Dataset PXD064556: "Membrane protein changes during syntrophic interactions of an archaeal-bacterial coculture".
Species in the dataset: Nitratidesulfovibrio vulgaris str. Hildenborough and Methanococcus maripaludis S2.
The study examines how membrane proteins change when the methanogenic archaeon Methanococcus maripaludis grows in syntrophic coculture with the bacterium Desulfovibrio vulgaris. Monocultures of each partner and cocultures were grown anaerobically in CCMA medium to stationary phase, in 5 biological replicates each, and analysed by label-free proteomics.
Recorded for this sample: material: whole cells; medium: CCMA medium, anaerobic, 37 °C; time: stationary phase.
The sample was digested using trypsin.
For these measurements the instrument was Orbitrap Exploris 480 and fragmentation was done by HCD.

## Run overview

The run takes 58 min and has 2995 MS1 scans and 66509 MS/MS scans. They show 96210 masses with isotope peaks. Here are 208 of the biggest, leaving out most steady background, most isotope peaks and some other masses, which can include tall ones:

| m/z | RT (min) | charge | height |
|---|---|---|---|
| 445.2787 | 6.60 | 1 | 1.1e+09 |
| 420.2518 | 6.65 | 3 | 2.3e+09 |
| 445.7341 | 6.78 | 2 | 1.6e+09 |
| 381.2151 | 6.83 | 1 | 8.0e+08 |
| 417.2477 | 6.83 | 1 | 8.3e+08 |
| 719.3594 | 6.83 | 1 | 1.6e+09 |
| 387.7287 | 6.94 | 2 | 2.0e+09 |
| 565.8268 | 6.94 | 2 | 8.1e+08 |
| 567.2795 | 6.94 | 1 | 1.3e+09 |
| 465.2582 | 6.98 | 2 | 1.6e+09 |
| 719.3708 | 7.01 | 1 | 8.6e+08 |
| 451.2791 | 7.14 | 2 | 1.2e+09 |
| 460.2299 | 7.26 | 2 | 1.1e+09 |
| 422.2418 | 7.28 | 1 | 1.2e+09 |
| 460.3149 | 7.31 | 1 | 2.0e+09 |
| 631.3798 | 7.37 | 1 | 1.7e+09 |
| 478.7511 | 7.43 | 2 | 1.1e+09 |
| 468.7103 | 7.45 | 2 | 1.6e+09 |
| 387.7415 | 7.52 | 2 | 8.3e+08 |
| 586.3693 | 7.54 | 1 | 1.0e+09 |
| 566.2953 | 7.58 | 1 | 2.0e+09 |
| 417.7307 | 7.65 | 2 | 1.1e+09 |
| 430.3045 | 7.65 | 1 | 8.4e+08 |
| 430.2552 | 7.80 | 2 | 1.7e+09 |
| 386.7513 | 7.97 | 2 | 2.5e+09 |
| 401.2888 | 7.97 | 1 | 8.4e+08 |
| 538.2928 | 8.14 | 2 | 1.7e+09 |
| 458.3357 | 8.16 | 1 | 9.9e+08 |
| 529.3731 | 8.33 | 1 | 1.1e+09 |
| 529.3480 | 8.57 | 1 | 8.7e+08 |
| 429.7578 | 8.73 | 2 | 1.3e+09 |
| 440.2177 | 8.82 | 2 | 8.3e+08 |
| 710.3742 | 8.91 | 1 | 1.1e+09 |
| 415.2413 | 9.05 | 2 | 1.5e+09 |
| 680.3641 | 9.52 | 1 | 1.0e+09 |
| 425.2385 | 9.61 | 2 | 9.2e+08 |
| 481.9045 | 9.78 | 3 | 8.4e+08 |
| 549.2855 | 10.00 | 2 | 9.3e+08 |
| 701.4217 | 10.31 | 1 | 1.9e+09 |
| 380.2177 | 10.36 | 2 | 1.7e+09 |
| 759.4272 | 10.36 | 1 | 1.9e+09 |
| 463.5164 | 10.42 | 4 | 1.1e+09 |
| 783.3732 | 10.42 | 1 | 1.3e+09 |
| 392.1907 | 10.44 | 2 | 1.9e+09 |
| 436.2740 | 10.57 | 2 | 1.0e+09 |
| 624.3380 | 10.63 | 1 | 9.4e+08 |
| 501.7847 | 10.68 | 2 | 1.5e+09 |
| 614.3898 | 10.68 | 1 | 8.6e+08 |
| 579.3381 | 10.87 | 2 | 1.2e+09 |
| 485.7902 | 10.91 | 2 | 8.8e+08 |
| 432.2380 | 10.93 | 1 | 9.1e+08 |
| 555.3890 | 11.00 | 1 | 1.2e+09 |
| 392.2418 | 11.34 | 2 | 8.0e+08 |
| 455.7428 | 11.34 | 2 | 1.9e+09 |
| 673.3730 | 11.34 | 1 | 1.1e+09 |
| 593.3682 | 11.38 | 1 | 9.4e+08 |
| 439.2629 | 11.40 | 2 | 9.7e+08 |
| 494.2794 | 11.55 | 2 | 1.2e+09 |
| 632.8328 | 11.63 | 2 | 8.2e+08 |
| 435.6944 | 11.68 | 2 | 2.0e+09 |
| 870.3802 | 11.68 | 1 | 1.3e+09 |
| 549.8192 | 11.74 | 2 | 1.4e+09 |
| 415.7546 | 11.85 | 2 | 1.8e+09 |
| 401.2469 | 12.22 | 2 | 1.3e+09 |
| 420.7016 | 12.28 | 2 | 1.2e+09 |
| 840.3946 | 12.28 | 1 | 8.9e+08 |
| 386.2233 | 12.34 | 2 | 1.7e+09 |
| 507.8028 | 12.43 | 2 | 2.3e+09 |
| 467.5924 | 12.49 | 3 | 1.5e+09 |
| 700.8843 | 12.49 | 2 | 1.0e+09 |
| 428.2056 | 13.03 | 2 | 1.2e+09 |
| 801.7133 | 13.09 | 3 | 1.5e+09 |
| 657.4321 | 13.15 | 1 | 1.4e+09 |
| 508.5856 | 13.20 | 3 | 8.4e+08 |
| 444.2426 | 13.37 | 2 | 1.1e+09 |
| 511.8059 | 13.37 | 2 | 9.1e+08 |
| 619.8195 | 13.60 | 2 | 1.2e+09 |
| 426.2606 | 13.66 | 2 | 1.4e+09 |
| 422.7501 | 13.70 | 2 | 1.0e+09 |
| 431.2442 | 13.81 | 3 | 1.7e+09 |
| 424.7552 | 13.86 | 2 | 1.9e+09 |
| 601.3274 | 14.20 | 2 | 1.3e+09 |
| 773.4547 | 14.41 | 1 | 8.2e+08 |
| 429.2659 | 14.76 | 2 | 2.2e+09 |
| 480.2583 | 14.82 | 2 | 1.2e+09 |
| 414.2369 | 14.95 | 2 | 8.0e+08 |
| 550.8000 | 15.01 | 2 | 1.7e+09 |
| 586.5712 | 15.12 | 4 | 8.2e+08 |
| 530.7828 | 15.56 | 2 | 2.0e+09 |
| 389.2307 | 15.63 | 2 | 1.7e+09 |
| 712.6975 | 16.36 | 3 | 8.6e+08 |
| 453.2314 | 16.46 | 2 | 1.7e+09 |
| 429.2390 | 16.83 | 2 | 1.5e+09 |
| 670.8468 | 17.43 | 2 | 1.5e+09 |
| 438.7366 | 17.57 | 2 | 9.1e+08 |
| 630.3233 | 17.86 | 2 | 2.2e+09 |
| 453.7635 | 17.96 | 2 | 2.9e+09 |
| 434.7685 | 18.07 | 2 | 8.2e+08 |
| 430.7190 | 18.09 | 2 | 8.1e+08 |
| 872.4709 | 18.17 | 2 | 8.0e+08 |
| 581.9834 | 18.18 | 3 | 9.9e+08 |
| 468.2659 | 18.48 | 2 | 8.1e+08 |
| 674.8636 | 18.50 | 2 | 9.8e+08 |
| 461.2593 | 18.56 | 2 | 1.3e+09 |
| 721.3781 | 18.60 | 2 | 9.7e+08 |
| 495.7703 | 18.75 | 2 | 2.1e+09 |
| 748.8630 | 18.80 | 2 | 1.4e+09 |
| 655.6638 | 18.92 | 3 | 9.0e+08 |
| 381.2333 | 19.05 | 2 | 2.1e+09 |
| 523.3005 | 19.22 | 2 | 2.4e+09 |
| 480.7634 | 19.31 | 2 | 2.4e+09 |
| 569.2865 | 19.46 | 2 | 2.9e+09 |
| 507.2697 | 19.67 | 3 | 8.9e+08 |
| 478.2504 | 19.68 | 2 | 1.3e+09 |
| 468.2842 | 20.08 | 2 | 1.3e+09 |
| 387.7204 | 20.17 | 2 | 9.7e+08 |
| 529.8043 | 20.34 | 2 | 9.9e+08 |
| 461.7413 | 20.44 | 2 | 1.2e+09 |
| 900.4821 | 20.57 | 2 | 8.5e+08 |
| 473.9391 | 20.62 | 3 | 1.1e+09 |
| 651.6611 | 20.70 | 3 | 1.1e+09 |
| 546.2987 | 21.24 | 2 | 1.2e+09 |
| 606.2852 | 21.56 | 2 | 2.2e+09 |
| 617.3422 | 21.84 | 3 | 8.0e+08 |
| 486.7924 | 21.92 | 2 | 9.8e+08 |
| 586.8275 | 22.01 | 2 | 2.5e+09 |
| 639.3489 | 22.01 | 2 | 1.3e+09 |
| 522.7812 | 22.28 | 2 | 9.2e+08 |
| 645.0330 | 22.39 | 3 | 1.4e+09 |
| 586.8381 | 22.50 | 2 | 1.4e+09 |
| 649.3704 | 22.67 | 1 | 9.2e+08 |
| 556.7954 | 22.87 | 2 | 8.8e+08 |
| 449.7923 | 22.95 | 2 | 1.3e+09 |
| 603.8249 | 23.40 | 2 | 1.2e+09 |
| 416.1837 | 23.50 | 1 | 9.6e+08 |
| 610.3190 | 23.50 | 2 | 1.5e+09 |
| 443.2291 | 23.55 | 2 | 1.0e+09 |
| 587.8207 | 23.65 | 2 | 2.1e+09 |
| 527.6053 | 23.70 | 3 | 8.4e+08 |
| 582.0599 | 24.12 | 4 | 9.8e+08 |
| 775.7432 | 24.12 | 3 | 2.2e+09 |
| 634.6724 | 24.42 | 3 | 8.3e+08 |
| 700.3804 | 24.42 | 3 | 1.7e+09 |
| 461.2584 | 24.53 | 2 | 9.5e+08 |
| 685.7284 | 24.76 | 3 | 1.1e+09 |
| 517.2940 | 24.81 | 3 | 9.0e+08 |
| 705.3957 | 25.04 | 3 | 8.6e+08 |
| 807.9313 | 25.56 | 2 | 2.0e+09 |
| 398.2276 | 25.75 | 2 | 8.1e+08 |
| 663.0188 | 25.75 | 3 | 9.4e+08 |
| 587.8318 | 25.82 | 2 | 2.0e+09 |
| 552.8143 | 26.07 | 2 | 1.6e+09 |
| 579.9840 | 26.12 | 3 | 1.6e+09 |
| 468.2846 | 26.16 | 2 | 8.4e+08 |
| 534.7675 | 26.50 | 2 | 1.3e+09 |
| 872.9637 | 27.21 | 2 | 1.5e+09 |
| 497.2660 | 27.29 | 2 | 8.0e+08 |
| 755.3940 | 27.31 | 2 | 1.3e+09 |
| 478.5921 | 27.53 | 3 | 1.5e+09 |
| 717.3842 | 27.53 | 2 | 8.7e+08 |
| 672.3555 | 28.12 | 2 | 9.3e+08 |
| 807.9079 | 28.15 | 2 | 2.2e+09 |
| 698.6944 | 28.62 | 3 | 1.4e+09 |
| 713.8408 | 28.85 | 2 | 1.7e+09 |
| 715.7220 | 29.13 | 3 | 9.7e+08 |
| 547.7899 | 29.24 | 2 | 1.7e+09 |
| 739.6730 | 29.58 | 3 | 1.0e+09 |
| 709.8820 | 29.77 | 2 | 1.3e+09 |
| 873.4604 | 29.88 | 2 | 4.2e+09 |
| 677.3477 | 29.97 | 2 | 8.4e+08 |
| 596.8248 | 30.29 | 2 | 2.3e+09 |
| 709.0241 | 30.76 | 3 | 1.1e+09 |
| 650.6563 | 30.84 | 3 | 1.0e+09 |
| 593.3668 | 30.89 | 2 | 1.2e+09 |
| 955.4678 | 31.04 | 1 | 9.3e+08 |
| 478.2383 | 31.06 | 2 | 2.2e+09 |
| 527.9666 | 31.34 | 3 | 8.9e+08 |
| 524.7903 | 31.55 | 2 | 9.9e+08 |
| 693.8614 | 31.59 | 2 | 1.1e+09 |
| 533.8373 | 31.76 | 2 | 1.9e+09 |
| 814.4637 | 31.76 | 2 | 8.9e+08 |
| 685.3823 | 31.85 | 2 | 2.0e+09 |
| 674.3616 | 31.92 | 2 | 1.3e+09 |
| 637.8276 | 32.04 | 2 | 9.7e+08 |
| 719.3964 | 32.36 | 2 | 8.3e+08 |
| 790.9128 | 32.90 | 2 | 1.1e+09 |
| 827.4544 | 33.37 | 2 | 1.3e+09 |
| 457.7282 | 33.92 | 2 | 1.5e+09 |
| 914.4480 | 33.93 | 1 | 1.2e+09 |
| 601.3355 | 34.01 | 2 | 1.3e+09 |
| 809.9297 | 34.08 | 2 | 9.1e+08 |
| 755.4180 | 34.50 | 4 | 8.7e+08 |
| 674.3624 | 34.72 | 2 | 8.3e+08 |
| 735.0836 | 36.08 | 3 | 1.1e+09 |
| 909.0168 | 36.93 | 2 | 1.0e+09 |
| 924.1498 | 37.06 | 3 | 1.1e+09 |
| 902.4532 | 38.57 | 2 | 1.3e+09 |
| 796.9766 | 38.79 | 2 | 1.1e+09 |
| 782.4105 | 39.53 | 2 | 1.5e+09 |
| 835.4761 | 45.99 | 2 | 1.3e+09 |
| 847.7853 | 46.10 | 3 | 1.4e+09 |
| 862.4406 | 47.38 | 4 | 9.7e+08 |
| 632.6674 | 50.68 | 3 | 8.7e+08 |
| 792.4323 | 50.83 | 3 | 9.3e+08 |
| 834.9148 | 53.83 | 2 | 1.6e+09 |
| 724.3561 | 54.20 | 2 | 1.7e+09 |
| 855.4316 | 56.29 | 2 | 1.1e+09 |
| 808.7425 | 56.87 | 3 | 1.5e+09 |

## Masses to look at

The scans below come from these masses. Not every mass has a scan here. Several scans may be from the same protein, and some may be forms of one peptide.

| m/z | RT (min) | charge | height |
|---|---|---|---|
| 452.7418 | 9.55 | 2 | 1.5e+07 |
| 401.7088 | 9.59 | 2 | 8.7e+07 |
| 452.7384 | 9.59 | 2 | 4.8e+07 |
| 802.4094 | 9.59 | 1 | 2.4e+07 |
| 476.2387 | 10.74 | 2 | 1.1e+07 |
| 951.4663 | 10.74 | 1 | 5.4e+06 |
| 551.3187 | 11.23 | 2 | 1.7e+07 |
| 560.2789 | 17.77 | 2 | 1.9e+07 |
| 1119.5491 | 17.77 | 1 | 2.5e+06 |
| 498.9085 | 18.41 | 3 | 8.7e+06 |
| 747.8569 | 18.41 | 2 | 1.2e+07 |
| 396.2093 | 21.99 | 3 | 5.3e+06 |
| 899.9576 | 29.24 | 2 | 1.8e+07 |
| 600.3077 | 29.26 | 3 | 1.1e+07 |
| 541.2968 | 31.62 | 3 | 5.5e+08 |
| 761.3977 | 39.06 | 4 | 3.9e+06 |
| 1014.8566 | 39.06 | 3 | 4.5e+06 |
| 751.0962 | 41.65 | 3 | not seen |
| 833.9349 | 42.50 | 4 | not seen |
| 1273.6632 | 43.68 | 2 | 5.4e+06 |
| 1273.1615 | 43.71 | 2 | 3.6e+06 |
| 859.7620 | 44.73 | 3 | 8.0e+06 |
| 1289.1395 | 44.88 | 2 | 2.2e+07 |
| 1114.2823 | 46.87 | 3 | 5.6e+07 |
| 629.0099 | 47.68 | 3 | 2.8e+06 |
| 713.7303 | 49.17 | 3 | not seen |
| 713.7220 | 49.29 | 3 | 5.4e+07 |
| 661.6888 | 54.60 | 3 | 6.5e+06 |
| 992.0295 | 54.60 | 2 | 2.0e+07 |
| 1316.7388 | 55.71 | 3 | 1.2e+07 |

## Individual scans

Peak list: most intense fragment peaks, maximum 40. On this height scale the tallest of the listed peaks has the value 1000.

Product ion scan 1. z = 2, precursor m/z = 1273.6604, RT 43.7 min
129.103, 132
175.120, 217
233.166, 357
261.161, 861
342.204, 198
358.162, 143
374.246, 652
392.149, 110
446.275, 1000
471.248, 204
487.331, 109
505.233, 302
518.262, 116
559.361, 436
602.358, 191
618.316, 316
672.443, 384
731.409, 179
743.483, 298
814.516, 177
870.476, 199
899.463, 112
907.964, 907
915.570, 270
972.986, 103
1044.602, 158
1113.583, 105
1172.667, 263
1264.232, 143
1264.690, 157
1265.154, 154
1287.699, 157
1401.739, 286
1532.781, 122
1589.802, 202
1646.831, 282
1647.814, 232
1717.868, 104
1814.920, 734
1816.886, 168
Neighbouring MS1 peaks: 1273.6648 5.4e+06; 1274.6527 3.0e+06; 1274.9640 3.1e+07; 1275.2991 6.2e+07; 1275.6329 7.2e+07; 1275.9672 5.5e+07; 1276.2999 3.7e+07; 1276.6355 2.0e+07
Annotated peaks: 175.120 y1, 446.275 y4, 559.361 y5, 672.443 y6, 743.483 y7, 814.516 y8, 915.570 y9, 1044.602 y10, 1172.667 y11, 1287.699 y12, 1401.739 y13, 1532.781 y14, 1589.802 y15, 1646.831 y16, 1717.868 y17, 1814.920 y18, 907.964 y18(2+), 261.161 b2, 374.246 b3, 487.331 b4, 602.358 b5, 731.409 b6, 233.166 a2, 342.204 internal ILD, 358.162 internal LDE, 471.248 internal ILDE
First choice: FIILDEPAGGMNDQETAALIGTIR isolated at M+1
Probability: 99%

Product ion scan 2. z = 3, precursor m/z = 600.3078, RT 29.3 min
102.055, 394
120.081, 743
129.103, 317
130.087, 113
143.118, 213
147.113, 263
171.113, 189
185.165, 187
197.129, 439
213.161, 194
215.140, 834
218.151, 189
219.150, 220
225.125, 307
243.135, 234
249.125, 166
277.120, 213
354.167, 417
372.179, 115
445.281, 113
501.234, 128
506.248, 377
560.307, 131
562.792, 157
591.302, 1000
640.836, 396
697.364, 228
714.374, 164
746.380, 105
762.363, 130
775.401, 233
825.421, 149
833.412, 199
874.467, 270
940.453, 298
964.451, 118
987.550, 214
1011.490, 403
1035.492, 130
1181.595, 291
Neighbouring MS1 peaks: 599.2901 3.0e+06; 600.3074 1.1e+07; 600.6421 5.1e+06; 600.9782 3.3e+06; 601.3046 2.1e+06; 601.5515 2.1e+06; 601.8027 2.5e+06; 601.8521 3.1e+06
Annotated peaks: 147.113 y1, 218.151 y2, 445.281 y4, 560.307 y5, 697.364 y6, 825.421 y7, 940.453 y8, 1011.490 y9, 506.248 y9(2+), 562.792 y10(2+), 1181.595 y11, 591.302 y11(2+), 640.836 y12(2+), 714.374 y13(2+), 243.135 b2, 372.179 b3, 129.103 y1-H2O, 130.087 y1-NH3, 225.125 b2-H2O, 354.167 b3-H2O, 501.234 b4-H2O, 102.055 a1, 215.140 a2, 143.118 internal GL-CO, 171.113 internal GL, 249.125 internal EF-CO, 277.120 internal EF, 120.081 immonium F
First choice: ELEFVGLADQHDNLAK
Probability: 99%

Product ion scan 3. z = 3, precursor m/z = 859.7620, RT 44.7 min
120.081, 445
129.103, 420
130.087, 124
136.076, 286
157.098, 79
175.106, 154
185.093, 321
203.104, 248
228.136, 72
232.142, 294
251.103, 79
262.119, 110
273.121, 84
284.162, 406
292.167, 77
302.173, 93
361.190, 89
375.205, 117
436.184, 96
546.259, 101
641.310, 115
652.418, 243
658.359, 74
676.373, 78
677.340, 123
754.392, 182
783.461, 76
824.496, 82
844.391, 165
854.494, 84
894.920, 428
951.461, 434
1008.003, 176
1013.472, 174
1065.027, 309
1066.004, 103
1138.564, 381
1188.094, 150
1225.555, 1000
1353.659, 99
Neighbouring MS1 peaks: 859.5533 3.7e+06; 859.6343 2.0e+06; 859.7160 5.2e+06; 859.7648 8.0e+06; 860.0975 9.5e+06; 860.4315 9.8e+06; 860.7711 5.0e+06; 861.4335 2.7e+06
Annotated peaks: 232.142 y2, 641.310 y5, 754.392 y6, 1013.472 y9, 1225.555 y11, 1353.659 y12, 844.391 y15(2+), 894.920 y16(2+), 951.461 y17(2+), 1008.003 y18(2+), 1065.027 y19(2+), 1138.564 y20(2+), 1188.094 y21(2+), 203.104 b2, 302.173 b3, 676.373 b6, 185.093 b2-H2O, 284.162 b3-H2O, 546.259 b5-NH3, 658.359 b6-H2O, 175.106 a2, 228.136 internal NL, 262.119 internal FN, 273.121 internal TGN, 292.167 internal YK, 361.190 internal VFN, 375.205 internal FNL, 436.184 internal TGNY, 120.081 immonium F, 136.076 immonium Y
First choice: TTVFNLITGNYKPDSGDIFFDGR
Probability: 99%

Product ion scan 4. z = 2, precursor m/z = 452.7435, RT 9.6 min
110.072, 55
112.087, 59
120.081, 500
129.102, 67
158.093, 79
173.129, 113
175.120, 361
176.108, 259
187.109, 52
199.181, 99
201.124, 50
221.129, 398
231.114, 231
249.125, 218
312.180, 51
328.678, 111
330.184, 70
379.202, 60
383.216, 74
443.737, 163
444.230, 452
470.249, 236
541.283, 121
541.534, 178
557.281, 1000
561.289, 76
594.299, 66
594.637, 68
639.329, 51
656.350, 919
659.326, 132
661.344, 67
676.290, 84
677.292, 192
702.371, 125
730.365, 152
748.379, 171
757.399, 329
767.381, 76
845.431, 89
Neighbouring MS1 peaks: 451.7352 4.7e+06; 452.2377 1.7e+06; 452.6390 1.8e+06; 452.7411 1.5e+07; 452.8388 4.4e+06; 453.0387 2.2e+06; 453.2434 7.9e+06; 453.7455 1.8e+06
Annotated peaks: 175.120 y1, 312.180 y2, 383.216 y3, 470.249 y4, 557.281 y5, 656.350 y6, 328.678 y6(2+), 757.399 y7, 379.202 y7(2+), 249.125 b2, 158.093 y1-NH3, 639.329 y6-NH3, 231.114 b2-H2O, 330.184 b3-H2O, 221.129 a2, 443.737 precursor-H2O(2+), 173.129 internal TV-CO, 187.109 internal VS, 201.124 internal TV, 110.072 immonium H, 112.087 immonium R-NH3, 120.081 immonium F
First choice: FTVSSAHR
Probability: 90%

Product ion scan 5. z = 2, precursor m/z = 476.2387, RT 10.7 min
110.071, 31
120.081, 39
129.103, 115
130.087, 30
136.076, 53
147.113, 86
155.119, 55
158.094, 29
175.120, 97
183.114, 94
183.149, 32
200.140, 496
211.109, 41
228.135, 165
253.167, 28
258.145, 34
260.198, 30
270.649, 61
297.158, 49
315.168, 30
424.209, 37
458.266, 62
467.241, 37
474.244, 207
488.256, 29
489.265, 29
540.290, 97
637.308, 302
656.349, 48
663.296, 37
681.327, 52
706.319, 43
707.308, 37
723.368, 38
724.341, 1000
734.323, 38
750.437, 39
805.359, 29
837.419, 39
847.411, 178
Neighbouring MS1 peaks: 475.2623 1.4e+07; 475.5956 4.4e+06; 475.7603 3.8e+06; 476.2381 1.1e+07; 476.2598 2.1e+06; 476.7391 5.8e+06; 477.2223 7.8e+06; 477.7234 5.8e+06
Annotated peaks: 175.120 y1, 474.244 y4, 637.308 y5, 724.341 y6, 837.419 y7, 228.135 b2, 315.168 b3, 158.094 y1-NH3, 707.308 y6-NH3, 211.109 b2-NH3, 297.158 b3-H2O, 200.140 a2, 136.076 immonium Y
First choice: NLSYGNQR
Probability: 99%

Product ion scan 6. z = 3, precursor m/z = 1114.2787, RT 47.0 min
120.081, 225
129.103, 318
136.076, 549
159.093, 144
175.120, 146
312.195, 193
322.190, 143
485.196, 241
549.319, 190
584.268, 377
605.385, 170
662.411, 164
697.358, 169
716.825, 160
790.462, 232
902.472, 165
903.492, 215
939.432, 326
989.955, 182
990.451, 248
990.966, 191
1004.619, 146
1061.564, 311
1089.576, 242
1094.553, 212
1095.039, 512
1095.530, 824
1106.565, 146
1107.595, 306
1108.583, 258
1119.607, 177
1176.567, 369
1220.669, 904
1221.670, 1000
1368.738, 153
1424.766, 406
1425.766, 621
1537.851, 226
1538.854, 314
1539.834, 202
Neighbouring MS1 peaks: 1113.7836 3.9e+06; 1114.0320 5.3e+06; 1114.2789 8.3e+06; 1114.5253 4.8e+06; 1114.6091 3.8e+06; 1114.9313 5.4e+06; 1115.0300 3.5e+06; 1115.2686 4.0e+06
Annotated peaks: -
First choice: no confident match

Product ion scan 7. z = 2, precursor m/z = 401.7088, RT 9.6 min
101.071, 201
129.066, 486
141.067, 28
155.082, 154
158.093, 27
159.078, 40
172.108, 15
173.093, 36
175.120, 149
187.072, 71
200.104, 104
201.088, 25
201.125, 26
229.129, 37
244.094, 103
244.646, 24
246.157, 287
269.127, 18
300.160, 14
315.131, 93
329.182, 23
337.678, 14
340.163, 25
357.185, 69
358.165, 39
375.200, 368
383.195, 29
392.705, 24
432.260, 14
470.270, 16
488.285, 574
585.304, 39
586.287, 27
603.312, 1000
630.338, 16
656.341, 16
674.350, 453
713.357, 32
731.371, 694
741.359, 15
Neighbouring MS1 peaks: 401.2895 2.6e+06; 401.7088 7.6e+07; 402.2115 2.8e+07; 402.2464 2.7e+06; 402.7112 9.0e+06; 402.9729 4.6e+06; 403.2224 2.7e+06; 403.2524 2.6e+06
Annotated peaks: 175.120 y1, 246.157 y2, 375.200 y3, 488.285 y4, 244.646 y4(2+), 603.312 y5, 674.350 y6, 337.678 y6(2+), 731.371 y7, 129.066 b2, 200.104 b3, 315.131 b4, 158.093 y1-NH3, 229.129 y2-NH3, 470.270 y4-H2O, 585.304 y5-H2O, 586.287 y5-NH3, 656.341 y6-H2O, 713.357 y7-H2O, 101.071 a2, 172.108 a3, 392.705 precursor-H2O(2+), 159.078 internal AD-CO, 173.093 internal EA-CO, 187.072 internal AD, 201.088 internal EA, 244.094 internal GAD, 358.165 internal DLE
First choice: AGADLEAR
Probability: 99%

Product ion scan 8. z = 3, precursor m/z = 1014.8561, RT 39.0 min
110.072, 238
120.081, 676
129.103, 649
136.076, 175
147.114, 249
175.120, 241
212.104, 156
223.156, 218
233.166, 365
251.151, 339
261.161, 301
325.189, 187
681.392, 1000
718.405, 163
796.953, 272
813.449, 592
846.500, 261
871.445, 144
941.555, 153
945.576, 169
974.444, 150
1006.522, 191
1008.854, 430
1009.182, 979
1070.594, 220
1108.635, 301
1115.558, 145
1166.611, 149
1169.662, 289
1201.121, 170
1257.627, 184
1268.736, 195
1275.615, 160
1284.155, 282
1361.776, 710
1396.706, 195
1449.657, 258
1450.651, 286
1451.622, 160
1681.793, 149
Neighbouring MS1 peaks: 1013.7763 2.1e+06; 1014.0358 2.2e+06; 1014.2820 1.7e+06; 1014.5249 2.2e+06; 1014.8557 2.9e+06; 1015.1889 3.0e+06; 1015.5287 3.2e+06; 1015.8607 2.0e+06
Annotated peaks: 175.120 y1, 813.449 y7, 941.555 y8, 1070.594 y9, 1169.662 y10, 1268.736 y11, 796.953 y14(2+), 251.151 b2, 1449.657 b15, 223.156 a2, 1008.854 precursor-NH3(3+), 325.189 internal PNI, 110.072 immonium H, 120.081 immonium F, 1009.182 precursor-NH3(3+)+i, 1450.651 b15+i
First choice: HLSFGGGTWGGGMGFPNIVVEKPADEILR isolated at M+1
Probability: 80%
Other possibilities: HLSFGGGTWGGGMGFPN[+0.9840]IVVEKPADEILR - 5%

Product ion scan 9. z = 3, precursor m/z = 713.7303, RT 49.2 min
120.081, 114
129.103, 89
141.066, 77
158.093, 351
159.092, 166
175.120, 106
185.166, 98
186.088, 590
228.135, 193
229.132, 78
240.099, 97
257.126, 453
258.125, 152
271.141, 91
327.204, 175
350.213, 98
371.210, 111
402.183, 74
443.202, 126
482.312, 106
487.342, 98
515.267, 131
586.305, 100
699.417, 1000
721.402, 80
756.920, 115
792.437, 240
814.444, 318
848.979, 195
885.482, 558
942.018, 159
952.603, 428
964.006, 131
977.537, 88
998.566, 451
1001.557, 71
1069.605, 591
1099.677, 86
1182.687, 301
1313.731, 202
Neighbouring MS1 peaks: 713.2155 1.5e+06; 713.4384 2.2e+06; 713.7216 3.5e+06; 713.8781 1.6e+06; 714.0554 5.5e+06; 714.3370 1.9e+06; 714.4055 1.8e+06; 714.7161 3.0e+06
Annotated peaks: 175.120 y1, 487.342 y4, 699.417 y6, 350.213 y6(2+), 814.444 y7, 885.482 y8, 998.566 y9, 1069.605 y10, 1182.687 y11, 1313.731 y12, 721.402 y13(2+), 756.920 y14(2+), 792.437 y15(2+), 848.979 y16(2+), 942.018 y17(2+), 977.537 y18(2+), 186.088 b2, 257.126 b3, 443.202 b4, 240.099 b3-NH3, 158.093 a2, 229.132 a3, 258.125 internal AW, 271.141 internal AAQ, 371.210 internal AWL, 402.183 internal AAQM, 159.092 immonium W
First choice: NAAWLAAQMLALADPDLAKR
Probability: 90%
Looks chimeric with: INVFPIFIPPLR, 2+, precursor 713.44. Ions: 228.135 b2, 327.204 b3, 482.312 y4, 952.603 y8, 1099.677 y9

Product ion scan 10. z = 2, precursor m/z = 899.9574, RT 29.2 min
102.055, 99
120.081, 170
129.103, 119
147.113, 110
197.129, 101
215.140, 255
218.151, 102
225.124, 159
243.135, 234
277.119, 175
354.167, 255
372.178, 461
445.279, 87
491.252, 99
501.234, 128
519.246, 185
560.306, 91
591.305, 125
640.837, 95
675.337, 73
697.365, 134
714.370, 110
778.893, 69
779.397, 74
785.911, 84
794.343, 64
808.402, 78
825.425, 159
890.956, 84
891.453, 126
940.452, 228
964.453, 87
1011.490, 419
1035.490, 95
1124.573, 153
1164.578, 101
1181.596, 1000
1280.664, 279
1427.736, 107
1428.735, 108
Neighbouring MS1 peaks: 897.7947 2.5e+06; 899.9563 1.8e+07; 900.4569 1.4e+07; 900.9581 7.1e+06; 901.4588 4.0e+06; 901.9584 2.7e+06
The same neutral mass as scan 2, at another charge and at about the same time. Recurring here: that scan's y6, y7, y8, y9, y11, y11(2+), y12(2+) and y13(2+).
Annotated peaks: 147.113 y1, 218.151 y2, 445.279 y4, 560.306 y5, 697.365 y6, 825.425 y7, 940.452 y8, 1011.490 y9, 1124.573 y10, 1181.596 y11, 591.305 y11(2+), 1280.664 y12, 640.837 y12(2+), 1427.736 y13, 714.370 y13(2+), 778.893 y14(2+), 243.135 b2, 372.178 b3, 519.246 b4, 675.337 b6, 129.103 y1-H2O, 808.402 y7-NH3, 1164.578 y11-NH3, 225.124 b2-H2O, 354.167 b3-H2O, 501.234 b4-H2O, 102.055 a1, 215.140 a2, 491.252 a4, 890.956 precursor-H2O(2+), 277.119 internal EF, 120.081 immonium F, 779.397 y14(2+)+i, 891.453 precursor-H2O(2+)+i, 1428.735 y13+i
First choice: ELEFVGLADQHDNLAK
Probability: 99%

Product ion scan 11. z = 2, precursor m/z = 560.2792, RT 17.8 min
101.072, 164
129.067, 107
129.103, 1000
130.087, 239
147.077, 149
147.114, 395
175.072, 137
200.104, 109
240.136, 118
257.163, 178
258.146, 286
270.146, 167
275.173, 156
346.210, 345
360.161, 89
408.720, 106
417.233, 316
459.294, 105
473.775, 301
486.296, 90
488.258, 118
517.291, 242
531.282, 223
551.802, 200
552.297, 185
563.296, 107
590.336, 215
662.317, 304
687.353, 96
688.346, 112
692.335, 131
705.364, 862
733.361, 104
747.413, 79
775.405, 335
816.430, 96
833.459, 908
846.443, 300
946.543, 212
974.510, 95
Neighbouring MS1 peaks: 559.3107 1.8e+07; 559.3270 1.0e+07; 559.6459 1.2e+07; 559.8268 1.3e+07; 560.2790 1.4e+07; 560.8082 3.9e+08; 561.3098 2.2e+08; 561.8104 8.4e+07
Relative to scan 7, the neutral mass is about 317.14 Da heavier. Shared peaks include that scan's b2 and b3. Moved by the same mass: that scan's y2 to 563.296 (y5 here), y3 to 692.335 (y6 here).
Annotated peaks: 563.296 y5, 692.335 y6, 129.067 b2, 200.104 b3, 101.072 a2
First choice: AGADLEARYPG
Probability: 90%
Looks chimeric with: SSIKDMIAQK, 2+, precursor 560.81. Ions: 147.114 y1, 175.072 b2, 275.173 y2, 346.210 y3, 459.294 y4, 590.336 y5, 662.317 b6, 705.364 y6, 775.405 b7, 833.459 y7, 846.443 b8, 946.543 y8

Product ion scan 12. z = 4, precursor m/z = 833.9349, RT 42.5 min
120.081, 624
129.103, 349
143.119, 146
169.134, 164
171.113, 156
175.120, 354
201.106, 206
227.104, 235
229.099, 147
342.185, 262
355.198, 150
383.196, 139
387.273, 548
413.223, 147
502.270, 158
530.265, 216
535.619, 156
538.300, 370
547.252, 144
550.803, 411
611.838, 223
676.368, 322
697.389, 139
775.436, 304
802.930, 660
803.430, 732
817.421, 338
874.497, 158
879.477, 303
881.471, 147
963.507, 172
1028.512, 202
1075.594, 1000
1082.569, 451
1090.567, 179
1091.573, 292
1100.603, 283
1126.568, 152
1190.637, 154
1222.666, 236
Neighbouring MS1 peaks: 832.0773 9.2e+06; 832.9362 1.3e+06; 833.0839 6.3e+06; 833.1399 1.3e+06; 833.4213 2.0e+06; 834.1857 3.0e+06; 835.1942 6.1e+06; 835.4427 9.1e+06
Annotated peaks: -
First choice: unidentified

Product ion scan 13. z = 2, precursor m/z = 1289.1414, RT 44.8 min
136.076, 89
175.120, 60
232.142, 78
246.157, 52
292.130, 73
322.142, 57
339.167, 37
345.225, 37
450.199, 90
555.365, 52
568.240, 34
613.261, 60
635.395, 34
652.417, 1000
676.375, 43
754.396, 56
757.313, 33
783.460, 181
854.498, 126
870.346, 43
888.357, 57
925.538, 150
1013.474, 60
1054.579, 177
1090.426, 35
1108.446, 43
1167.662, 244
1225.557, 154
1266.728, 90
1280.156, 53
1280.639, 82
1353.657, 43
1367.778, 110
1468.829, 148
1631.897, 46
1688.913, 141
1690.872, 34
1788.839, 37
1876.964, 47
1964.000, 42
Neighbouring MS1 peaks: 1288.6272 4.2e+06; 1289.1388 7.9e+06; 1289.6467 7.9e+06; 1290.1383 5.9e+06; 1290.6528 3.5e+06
Annotated peaks: 175.120 y1, 246.157 y2, 345.225 y3, 555.365 y5, 652.417 y6, 783.460 y7, 854.498 y8, 925.538 y9, 1054.579 y10, 1167.662 y11, 1266.728 y12, 1367.778 y13, 1468.829 y14, 1631.897 y15, 1688.913 y16, 1876.964 y18, 1964.000 y19, 322.142 b3, 450.199 b4, 613.261 b5, 757.313 b7, 888.357 b8, 1108.446 b10, 635.395 y6-NH3, 870.346 b8-H2O, 1090.426 b10-H2O, 292.130 internal YQ, 136.076 immonium Y
First choice: TGYQYSGMGYTTVIEAAMPPLVAR isolated at M+1
Probability: 90%

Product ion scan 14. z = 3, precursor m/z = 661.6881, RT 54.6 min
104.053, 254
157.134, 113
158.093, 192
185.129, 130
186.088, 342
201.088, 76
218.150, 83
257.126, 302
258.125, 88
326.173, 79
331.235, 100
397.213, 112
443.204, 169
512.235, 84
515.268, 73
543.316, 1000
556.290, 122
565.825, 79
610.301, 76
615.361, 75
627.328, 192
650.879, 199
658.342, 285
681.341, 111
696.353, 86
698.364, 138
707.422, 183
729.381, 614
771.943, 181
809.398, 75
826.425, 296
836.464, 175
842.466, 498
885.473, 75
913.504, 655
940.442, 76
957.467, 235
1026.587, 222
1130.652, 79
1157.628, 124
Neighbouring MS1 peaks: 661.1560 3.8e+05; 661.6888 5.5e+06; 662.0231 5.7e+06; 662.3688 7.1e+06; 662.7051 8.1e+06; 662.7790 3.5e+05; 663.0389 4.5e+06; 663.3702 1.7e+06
Relative to scan 9, this peptide measures about 156.13 Da lighter. Shared peaks include scan 9's b2, b3 and b4. Moved by the same mass: that scan's y12 to 1157.628 (y11 here).
Annotated peaks: 218.150 y2, 331.235 y3, 543.316 y5, 658.342 y6, 729.381 y7, 842.466 y8, 913.504 y9, 1026.587 y10, 1157.628 y11, 186.088 b2, 257.126 b3, 443.204 b4, 556.290 b5, 627.328 b6, 698.364 b7, 826.425 b8, 957.467 b9, 610.301 b6-NH3, 681.341 b7-NH3, 809.398 b8-NH3, 940.442 b9-NH3, 158.093 a2, 157.134 internal LA-CO, 185.129 internal LA, 258.125 internal AW, 326.173 internal PDL, 397.213 internal LADP, 104.053 immonium M
First choice: NAAWLAAQMLALADPDLAK
Probability: 99%

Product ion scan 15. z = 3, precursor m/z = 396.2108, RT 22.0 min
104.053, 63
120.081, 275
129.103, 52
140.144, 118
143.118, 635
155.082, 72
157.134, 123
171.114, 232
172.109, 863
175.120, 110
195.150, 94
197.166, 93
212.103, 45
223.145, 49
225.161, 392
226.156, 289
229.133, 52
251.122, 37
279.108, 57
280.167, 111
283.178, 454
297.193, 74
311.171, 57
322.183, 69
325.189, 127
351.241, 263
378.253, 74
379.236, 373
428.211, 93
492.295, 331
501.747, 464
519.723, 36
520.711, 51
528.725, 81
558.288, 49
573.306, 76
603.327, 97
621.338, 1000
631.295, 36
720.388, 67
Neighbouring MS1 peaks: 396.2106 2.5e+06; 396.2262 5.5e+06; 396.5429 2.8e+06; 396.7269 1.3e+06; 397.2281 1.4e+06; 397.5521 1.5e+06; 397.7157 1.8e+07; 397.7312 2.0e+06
Annotated peaks: 175.120 y1, 428.211 y6(2+), 501.747 y7(2+), 558.288 y8(2+), 157.134 a2, 104.053 immonium M, 120.081 immonium F
First choice: ALFMETYRR
Probability: 98%

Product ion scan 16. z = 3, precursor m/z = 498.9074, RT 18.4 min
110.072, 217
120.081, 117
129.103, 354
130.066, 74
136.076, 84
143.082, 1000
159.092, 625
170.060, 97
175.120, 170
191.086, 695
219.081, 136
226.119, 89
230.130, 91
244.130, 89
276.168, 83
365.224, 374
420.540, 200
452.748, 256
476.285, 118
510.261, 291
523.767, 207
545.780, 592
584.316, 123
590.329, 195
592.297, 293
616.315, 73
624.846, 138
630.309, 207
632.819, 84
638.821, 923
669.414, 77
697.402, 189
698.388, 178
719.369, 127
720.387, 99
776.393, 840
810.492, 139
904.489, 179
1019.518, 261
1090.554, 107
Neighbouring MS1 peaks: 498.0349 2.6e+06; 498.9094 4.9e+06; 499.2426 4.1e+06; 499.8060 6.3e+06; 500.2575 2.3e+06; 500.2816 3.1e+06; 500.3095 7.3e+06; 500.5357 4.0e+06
Annotated peaks: 175.120 y1, 276.168 y2, 476.285 y4, 590.329 y5, 719.369 y6, 776.393 y7, 904.489 y8, 452.748 y8(2+), 1019.518 y9, 510.261 y9(2+), 1090.554 y10, 545.780 y10(2+), 638.821 y11(2+), 219.081 b2, 230.130 y4-NH3(2+), 630.309 y11-NH3(2+), 191.086 a2, 244.130 internal DK, 159.092 immonium W
First choice: SMWADKGENSLTR
Probability: 99%

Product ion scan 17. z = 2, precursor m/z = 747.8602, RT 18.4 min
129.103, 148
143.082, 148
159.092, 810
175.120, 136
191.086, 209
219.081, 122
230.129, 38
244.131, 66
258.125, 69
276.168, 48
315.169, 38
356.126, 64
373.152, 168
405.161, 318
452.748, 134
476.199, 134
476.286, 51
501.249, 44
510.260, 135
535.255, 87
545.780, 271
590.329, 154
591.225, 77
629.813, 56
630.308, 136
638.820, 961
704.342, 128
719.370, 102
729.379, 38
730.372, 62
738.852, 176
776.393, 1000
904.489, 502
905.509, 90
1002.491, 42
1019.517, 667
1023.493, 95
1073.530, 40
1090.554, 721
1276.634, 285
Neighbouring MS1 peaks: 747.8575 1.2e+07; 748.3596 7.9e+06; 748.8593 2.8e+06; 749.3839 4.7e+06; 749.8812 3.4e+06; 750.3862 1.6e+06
The same neutral mass as scan 16, in a different charge state and at about the same time. The peaks in common include that scan's y7, y8, y8(2+), y9, y9(2+), y10, y10(2+) and y11(2+).
Annotated peaks: 175.120 y1, 276.168 y2, 476.286 y4, 590.329 y5, 719.370 y6, 776.393 y7, 904.489 y8, 452.748 y8(2+), 1019.517 y9, 510.260 y9(2+), 1090.554 y10, 545.780 y10(2+), 1276.634 y11, 638.820 y11(2+), 704.342 y12(2+), 219.081 b2, 405.161 b3, 476.199 b4, 591.225 b5, 1002.491 y9-NH3, 1073.530 y10-NH3, 629.813 y11-H2O(2+), 630.308 y11-NH3(2+), 191.086 a2, 738.852 precursor-H2O(2+), 230.129 internal WA-CO, 244.131 internal DK, 258.125 internal WA, 315.169 internal ADK, 373.152 internal WAD, 501.249 internal WADK, 159.092 immonium W
First choice: SMWADKGENSLTR
Probability: 99%

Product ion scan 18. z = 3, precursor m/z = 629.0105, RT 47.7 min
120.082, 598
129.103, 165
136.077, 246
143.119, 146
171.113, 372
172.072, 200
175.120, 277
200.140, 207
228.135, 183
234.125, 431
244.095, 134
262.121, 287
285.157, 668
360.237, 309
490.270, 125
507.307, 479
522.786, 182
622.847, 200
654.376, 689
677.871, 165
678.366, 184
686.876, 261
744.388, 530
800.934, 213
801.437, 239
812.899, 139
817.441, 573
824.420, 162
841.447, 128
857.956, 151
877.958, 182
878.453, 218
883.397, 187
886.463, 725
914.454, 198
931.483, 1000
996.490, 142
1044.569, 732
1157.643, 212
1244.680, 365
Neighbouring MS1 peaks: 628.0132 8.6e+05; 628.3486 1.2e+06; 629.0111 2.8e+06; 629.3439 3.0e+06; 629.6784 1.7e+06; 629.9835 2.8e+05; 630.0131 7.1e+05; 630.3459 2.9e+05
Annotated peaks: 175.120 y1, 360.237 y3, 507.307 y4, 654.376 y5, 817.441 y6, 931.483 y7, 1044.569 y8, 522.786 y8(2+), 1157.643 y9, 1244.680 y10, 622.847 y10(2+), 686.876 y11(2+), 744.388 y12(2+), 800.934 y13(2+), 857.956 y14(2+), 886.463 y15(2+), 171.113 b2, 285.157 b3, 841.447 b8, 914.454 y7-NH3, 677.871 y11-H2O(2+), 678.366 y11-NH3(2+), 877.958 y15-NH3(2+), 824.420 b8-NH3, 143.119 a2, 172.072 internal GN, 200.140 internal NL-CO, 228.135 internal NL, 244.095 internal DQ, 120.082 immonium F, 136.077 immonium Y, 801.437 y13(2+)+i, 878.453 y15-NH3(2+)+i
First choice: IGNLDQSLLNYFFGKR
Probability: 99%

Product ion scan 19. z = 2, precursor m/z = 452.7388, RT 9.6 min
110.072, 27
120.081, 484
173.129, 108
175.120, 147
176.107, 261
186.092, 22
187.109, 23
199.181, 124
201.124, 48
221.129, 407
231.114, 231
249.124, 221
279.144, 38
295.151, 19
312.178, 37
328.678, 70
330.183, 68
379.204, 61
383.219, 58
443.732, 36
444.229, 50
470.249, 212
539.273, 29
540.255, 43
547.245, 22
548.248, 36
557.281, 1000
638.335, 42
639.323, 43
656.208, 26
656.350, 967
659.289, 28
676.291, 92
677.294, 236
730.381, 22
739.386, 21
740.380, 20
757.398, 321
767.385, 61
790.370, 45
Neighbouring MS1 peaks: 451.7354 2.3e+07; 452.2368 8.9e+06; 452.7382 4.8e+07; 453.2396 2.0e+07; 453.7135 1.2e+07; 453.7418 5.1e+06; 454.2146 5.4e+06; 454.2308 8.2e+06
Same precursor as scan 4 and at about the same time. Shared peaks include that scan's y2, y3, y4, y5, y6, y6(2+), y7 and y7(2+).
Annotated peaks: 175.120 y1, 312.178 y2, 383.219 y3, 470.249 y4, 557.281 y5, 279.144 y5(2+), 656.350 y6, 328.678 y6(2+), 757.398 y7, 379.204 y7(2+), 249.124 b2, 295.151 y2-NH3, 539.273 y5-H2O, 540.255 y5-NH3, 638.335 y6-H2O, 639.323 y6-NH3, 739.386 y7-H2O, 231.114 b2-H2O, 330.183 b3-H2O, 221.129 a2, 443.732 precursor-H2O(2+), 444.229 precursor-NH3(2+), 173.129 internal TV-CO, 187.109 internal VS, 201.124 internal TV, 110.072 immonium H, 120.081 immonium F
First choice: FTVSSAHR
Probability: 99%

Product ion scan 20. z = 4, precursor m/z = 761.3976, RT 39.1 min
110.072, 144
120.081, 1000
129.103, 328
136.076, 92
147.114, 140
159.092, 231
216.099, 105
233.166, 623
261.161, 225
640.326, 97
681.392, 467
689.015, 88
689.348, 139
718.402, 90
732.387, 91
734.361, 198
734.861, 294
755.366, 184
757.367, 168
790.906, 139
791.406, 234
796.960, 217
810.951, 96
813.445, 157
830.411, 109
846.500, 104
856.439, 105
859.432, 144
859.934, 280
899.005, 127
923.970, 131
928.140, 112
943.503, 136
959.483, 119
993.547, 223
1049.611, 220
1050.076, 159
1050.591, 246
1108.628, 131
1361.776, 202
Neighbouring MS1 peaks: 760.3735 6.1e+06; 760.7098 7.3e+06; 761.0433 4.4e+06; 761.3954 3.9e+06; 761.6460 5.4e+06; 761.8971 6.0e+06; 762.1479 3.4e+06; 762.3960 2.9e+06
Annotated peaks: 813.445 y7, 796.960 y14(2+), 899.005 y16(2+), 757.367 b8, 216.099 internal GGT, 110.072 immonium H, 120.081 immonium F, 159.092 immonium W
First choice: HLSFGGGTWGGGMGFPNIVVEKPADEILR isolated at M+1
Probability: 50%

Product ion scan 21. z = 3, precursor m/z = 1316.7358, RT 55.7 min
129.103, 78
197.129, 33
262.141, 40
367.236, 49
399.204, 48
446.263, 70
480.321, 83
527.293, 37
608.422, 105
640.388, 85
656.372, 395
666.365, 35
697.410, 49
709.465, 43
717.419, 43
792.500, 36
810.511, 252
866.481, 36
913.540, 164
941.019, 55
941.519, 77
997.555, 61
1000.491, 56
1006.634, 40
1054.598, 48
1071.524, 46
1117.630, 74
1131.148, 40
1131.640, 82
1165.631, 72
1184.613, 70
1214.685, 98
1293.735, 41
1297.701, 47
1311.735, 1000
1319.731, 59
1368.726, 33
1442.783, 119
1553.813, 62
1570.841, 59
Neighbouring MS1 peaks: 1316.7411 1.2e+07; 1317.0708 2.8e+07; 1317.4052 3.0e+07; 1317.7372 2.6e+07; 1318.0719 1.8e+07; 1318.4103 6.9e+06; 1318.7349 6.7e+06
Annotated peaks: 262.141 y2, 446.263 y4, 717.419 y7, 913.540 y9, 1117.630 y11, 1214.685 y12, 1311.735 y13, 656.372 y13(2+), 1442.783 y14, 1570.841 y15, 810.511 b8, 1006.634 b10, 941.019 b20(2+), 997.555 b21(2+), 129.103 y1-H2O, 1293.735 y13-H2O, 1553.813 y15-NH3, 1297.701 y26-H2O(2+), 792.500 b8-H2O, 1131.148 b24-H2O(2+), 1131.640 b24-NH3(2+), 197.129 internal PV, 367.236 internal PVIG, 399.204 internal PPGF, 480.321 internal PVIGI, 941.519 b20(2+)+i
First choice: TTKPVIGIPVTASALGGMDALLATVQMPPGFPVATVALDK
Probability: 90%

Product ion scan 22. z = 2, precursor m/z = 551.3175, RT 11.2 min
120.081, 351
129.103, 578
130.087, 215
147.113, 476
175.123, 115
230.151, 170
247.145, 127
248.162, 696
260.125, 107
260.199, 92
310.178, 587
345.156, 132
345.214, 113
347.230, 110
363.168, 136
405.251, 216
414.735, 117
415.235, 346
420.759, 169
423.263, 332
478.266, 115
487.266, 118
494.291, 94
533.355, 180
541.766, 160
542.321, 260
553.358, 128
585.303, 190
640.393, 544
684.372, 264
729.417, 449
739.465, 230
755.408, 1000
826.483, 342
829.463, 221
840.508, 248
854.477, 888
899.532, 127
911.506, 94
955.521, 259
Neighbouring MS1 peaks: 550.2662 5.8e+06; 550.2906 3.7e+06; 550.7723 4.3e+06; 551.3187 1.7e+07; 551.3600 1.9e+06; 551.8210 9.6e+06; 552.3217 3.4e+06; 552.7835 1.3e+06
Annotated peaks: 147.113 y1, 248.162 y2, 347.230 y3, 585.303 b5, 684.372 b6, 755.408 b7, 854.477 b8, 955.521 b9, 478.266 b9(2+), 129.103 y1-H2O, 130.087 y1-NH3, 230.151 y2-H2O, 826.483 a8
First choice: LRADEVAVTK
Probability: 99%

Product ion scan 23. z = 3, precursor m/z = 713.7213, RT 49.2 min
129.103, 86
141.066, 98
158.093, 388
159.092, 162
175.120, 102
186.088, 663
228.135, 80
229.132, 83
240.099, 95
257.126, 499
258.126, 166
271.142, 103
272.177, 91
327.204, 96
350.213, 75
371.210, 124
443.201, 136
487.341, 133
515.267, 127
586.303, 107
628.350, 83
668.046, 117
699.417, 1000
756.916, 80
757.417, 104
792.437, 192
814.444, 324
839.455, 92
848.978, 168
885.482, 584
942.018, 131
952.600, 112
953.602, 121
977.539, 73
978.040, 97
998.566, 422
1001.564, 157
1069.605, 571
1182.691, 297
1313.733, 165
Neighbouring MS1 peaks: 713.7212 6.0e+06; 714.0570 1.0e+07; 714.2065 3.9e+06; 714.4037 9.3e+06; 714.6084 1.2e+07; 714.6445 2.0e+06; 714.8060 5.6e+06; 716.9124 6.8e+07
Same precursor as scan 9 and at about the same time. Recurring here: that scan's y10, y11, y12, y14(2+), y15(2+), y16(2+), y17(2+) and y18(2+).
Annotated peaks: 175.120 y1, 487.341 y4, 699.417 y6, 350.213 y6(2+), 814.444 y7, 885.482 y8, 998.566 y9, 1069.605 y10, 1182.691 y11, 1313.733 y12, 756.916 y14(2+), 792.437 y15(2+), 848.978 y16(2+), 942.018 y17(2+), 628.350 y17(3+), 977.539 y18(2+), 186.088 b2, 257.126 b3, 443.201 b4, 240.099 b3-NH3, 158.093 a2, 229.132 a3, 258.126 internal AW, 271.142 internal AAQ, 371.210 internal AWL, 159.092 immonium W, 757.417 y14(2+)+i, 978.040 y18(2+)+i
First choice: NAAWLAAQMLALADPDLAKR
Probability: 99%

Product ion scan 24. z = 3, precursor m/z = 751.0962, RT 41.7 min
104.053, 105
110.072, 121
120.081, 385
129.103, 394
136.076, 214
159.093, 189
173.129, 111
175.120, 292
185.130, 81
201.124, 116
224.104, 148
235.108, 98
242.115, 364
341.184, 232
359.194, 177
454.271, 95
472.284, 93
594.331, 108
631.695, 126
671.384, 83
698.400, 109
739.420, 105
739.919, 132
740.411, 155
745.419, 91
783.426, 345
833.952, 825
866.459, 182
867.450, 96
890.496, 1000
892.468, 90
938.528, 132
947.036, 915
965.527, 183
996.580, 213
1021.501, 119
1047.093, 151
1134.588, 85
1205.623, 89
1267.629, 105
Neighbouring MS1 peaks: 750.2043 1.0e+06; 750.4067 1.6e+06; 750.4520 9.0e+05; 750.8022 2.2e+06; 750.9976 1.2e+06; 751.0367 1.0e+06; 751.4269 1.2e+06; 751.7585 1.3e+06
Annotated peaks: 175.120 y1, 671.384 y11(2+), 783.426 y13(2+), 833.952 y14(2+), 890.496 y15(2+), 947.036 y16(2+), 996.580 y17(2+), 1047.093 y18(2+), 698.400 y18(3+), 359.194 b4, 472.284 b5, 739.919 b14(2+), 938.528 y16-NH3(2+), 242.115 b3-H2O, 341.184 b4-H2O, 454.271 b5-H2O, 745.419 precursor-NH3(3+), 173.129 internal TV-CO, 201.124 internal TV, 110.072 immonium H
First choice: GTTVLLTSHVVQELDRLVDR
Probability: 90%

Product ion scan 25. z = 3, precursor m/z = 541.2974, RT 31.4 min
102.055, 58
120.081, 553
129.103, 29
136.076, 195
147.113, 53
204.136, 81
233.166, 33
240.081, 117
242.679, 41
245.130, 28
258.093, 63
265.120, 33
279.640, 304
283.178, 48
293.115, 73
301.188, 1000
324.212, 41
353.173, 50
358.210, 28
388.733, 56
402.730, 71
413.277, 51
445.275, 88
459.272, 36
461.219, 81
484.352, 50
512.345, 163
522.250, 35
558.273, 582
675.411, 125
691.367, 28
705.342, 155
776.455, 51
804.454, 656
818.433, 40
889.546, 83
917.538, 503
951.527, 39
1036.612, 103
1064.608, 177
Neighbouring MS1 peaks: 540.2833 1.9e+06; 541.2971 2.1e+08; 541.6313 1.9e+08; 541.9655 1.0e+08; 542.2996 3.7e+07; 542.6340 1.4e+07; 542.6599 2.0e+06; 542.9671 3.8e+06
Annotated peaks: -
First choice: not identified

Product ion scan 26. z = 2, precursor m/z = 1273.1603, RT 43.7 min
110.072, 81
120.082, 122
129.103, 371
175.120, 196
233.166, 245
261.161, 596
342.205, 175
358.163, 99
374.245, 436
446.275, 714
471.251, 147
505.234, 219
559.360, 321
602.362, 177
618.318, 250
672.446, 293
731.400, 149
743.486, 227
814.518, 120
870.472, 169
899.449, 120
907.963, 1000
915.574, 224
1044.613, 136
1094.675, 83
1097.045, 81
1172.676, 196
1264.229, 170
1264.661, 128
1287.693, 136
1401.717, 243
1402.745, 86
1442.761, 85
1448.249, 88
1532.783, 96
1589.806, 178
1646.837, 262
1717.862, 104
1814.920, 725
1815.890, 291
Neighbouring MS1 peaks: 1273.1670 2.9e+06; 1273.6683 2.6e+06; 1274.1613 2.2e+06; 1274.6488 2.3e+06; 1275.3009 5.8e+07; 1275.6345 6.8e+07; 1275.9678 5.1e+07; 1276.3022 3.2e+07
Annotated peaks: 175.120 y1, 446.275 y4, 559.360 y5, 672.446 y6, 743.486 y7, 814.518 y8, 915.574 y9, 1044.613 y10, 1172.676 y11, 1287.693 y12, 1532.783 y14, 1589.806 y15, 1646.837 y16, 1717.862 y17, 1814.920 y18, 907.963 y18(2+), 261.161 b2, 374.245 b3, 602.362 b5, 731.400 b6, 899.449 y18-NH3(2+), 233.166 a2, 1264.661 precursor-NH3(2+), 342.205 internal ILD, 358.163 internal LDE, 471.251 internal ILDE, 120.082 immonium F
First choice: FIILDEPAGGMNDQETAALIGTIR
Probability: 99%

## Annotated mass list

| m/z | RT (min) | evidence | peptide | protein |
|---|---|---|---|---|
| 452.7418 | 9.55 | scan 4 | FTVSSAHR | purE |
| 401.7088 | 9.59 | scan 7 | AGADLEAR | purE |
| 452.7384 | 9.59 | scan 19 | FTVSSAHR | purE |
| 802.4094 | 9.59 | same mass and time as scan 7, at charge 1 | AGADLEAR | purE |
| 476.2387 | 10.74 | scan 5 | NLSYGNQR | Branched-chain amino acid ABC transporter, ATP binding protein (Q72E64) |
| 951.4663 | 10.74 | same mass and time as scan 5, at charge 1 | NLSYGNQR | Branched-chain amino acid ABC transporter, ATP binding protein (Q72E64) |
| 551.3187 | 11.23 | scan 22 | LRADEVAVTK | thi4 |
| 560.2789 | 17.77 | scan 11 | AGADLEARYPG | purE |
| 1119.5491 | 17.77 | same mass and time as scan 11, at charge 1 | AGADLEARYPG | purE |
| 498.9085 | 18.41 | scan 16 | SMWADKGENSLTR | thi4 |
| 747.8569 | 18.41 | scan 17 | SMWADKGENSLTR | thi4 |
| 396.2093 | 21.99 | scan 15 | ALFMETYRR | ABC transporter, ATP-binding protein (Q729H1) |
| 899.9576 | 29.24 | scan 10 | ELEFVGLADQHDNLAK | Branched-chain amino acid ABC transporter, ATP binding protein (Q72E64) |
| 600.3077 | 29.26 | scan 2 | ELEFVGLADQHDNLAK | Branched-chain amino acid ABC transporter, ATP binding protein (Q72E64) |
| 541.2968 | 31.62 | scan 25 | not assigned | - |
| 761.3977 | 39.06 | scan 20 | HLSFGGGTWGGGMGFPNIVVEKPADEILR isolated at M+1 (uncertain) | thi4, if the peptide is right |
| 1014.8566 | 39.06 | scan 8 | HLSFGGGTWGGGMGFPNIVVEKPADEILR isolated at M+1 (uncertain) | thi4 |
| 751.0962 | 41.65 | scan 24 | GTTVLLTSHVVQELDRLVDR | ABC transporter, ATP-binding protein (Q729H1) |
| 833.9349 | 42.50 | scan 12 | not assigned | - |
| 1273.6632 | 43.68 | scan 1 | FIILDEPAGGMNDQETAALIGTIR isolated at M+1 | Branched-chain amino acid ABC transporter, ATP binding protein (Q72E64) |
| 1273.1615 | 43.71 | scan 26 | FIILDEPAGGMNDQETAALIGTIR | Branched-chain amino acid ABC transporter, ATP binding protein (Q72E64) |
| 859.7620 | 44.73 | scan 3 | TTVFNLITGNYKPDSGDIFFDGR | Branched-chain amino acid ABC transporter, ATP binding protein (Q72E64) |
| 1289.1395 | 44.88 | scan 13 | TGYQYSGMGYTTVIEAAMPPLVAR isolated at M+1 | fwdA |
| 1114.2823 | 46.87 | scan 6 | not assigned | - |
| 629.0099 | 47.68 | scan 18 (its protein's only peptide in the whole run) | IGNLDQSLLNYFFGKR | Glycosyl transferase, family 8 (Q726Y5) (rests on one peptide) |
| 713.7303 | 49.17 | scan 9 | NAAWLAAQMLALADPDLAKR | purE |
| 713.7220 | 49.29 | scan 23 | NAAWLAAQMLALADPDLAKR | purE |
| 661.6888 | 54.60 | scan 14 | NAAWLAAQMLALADPDLAK | purE |
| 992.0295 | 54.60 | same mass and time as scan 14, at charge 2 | NAAWLAAQMLALADPDLAK | purE |
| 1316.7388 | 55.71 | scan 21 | TTKPVIGIPVTASALGGMDALLATVQMPPGFPVATVALDK | purE |

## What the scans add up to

- Scans 1, 2, 3, 5, 10 and 26: 4 peptides of Branched-chain amino acid ABC transporter, ATP binding protein (DVU_0715, Q72E64, Nitratidesulfovibrio vulgaris). These scans cover residues 43-65, 135-158 and 172-195 of its 255 residues.
- Scans 4, 7, 9, 11, 14, 19, 21 and 23: 6 peptides of N5-carboxyaminoimidazole ribonucleotide mutase (purE, Q72ET1, Nitratidesulfovibrio vulgaris). These scans cover residues 33-40, 78-117, 122-141 and 156-166 of its 166 residues.
- Scans 8, 16, 17 and 22: 3 peptides of Thiamine thiazole synthase (thi4, Q6LXJ8, Methanococcus maripaludis). These scans cover residues 5-14, 61-89 and 200-212 of its 262 residues. Scan 20 may belong here too.
- Scans 15 and 24: 2 peptides of ABC transporter, ATP-binding protein (DVU_2380, Q729H1, Nitratidesulfovibrio vulgaris). These scans cover residues 183-202 and 218-226 of its 301 residues.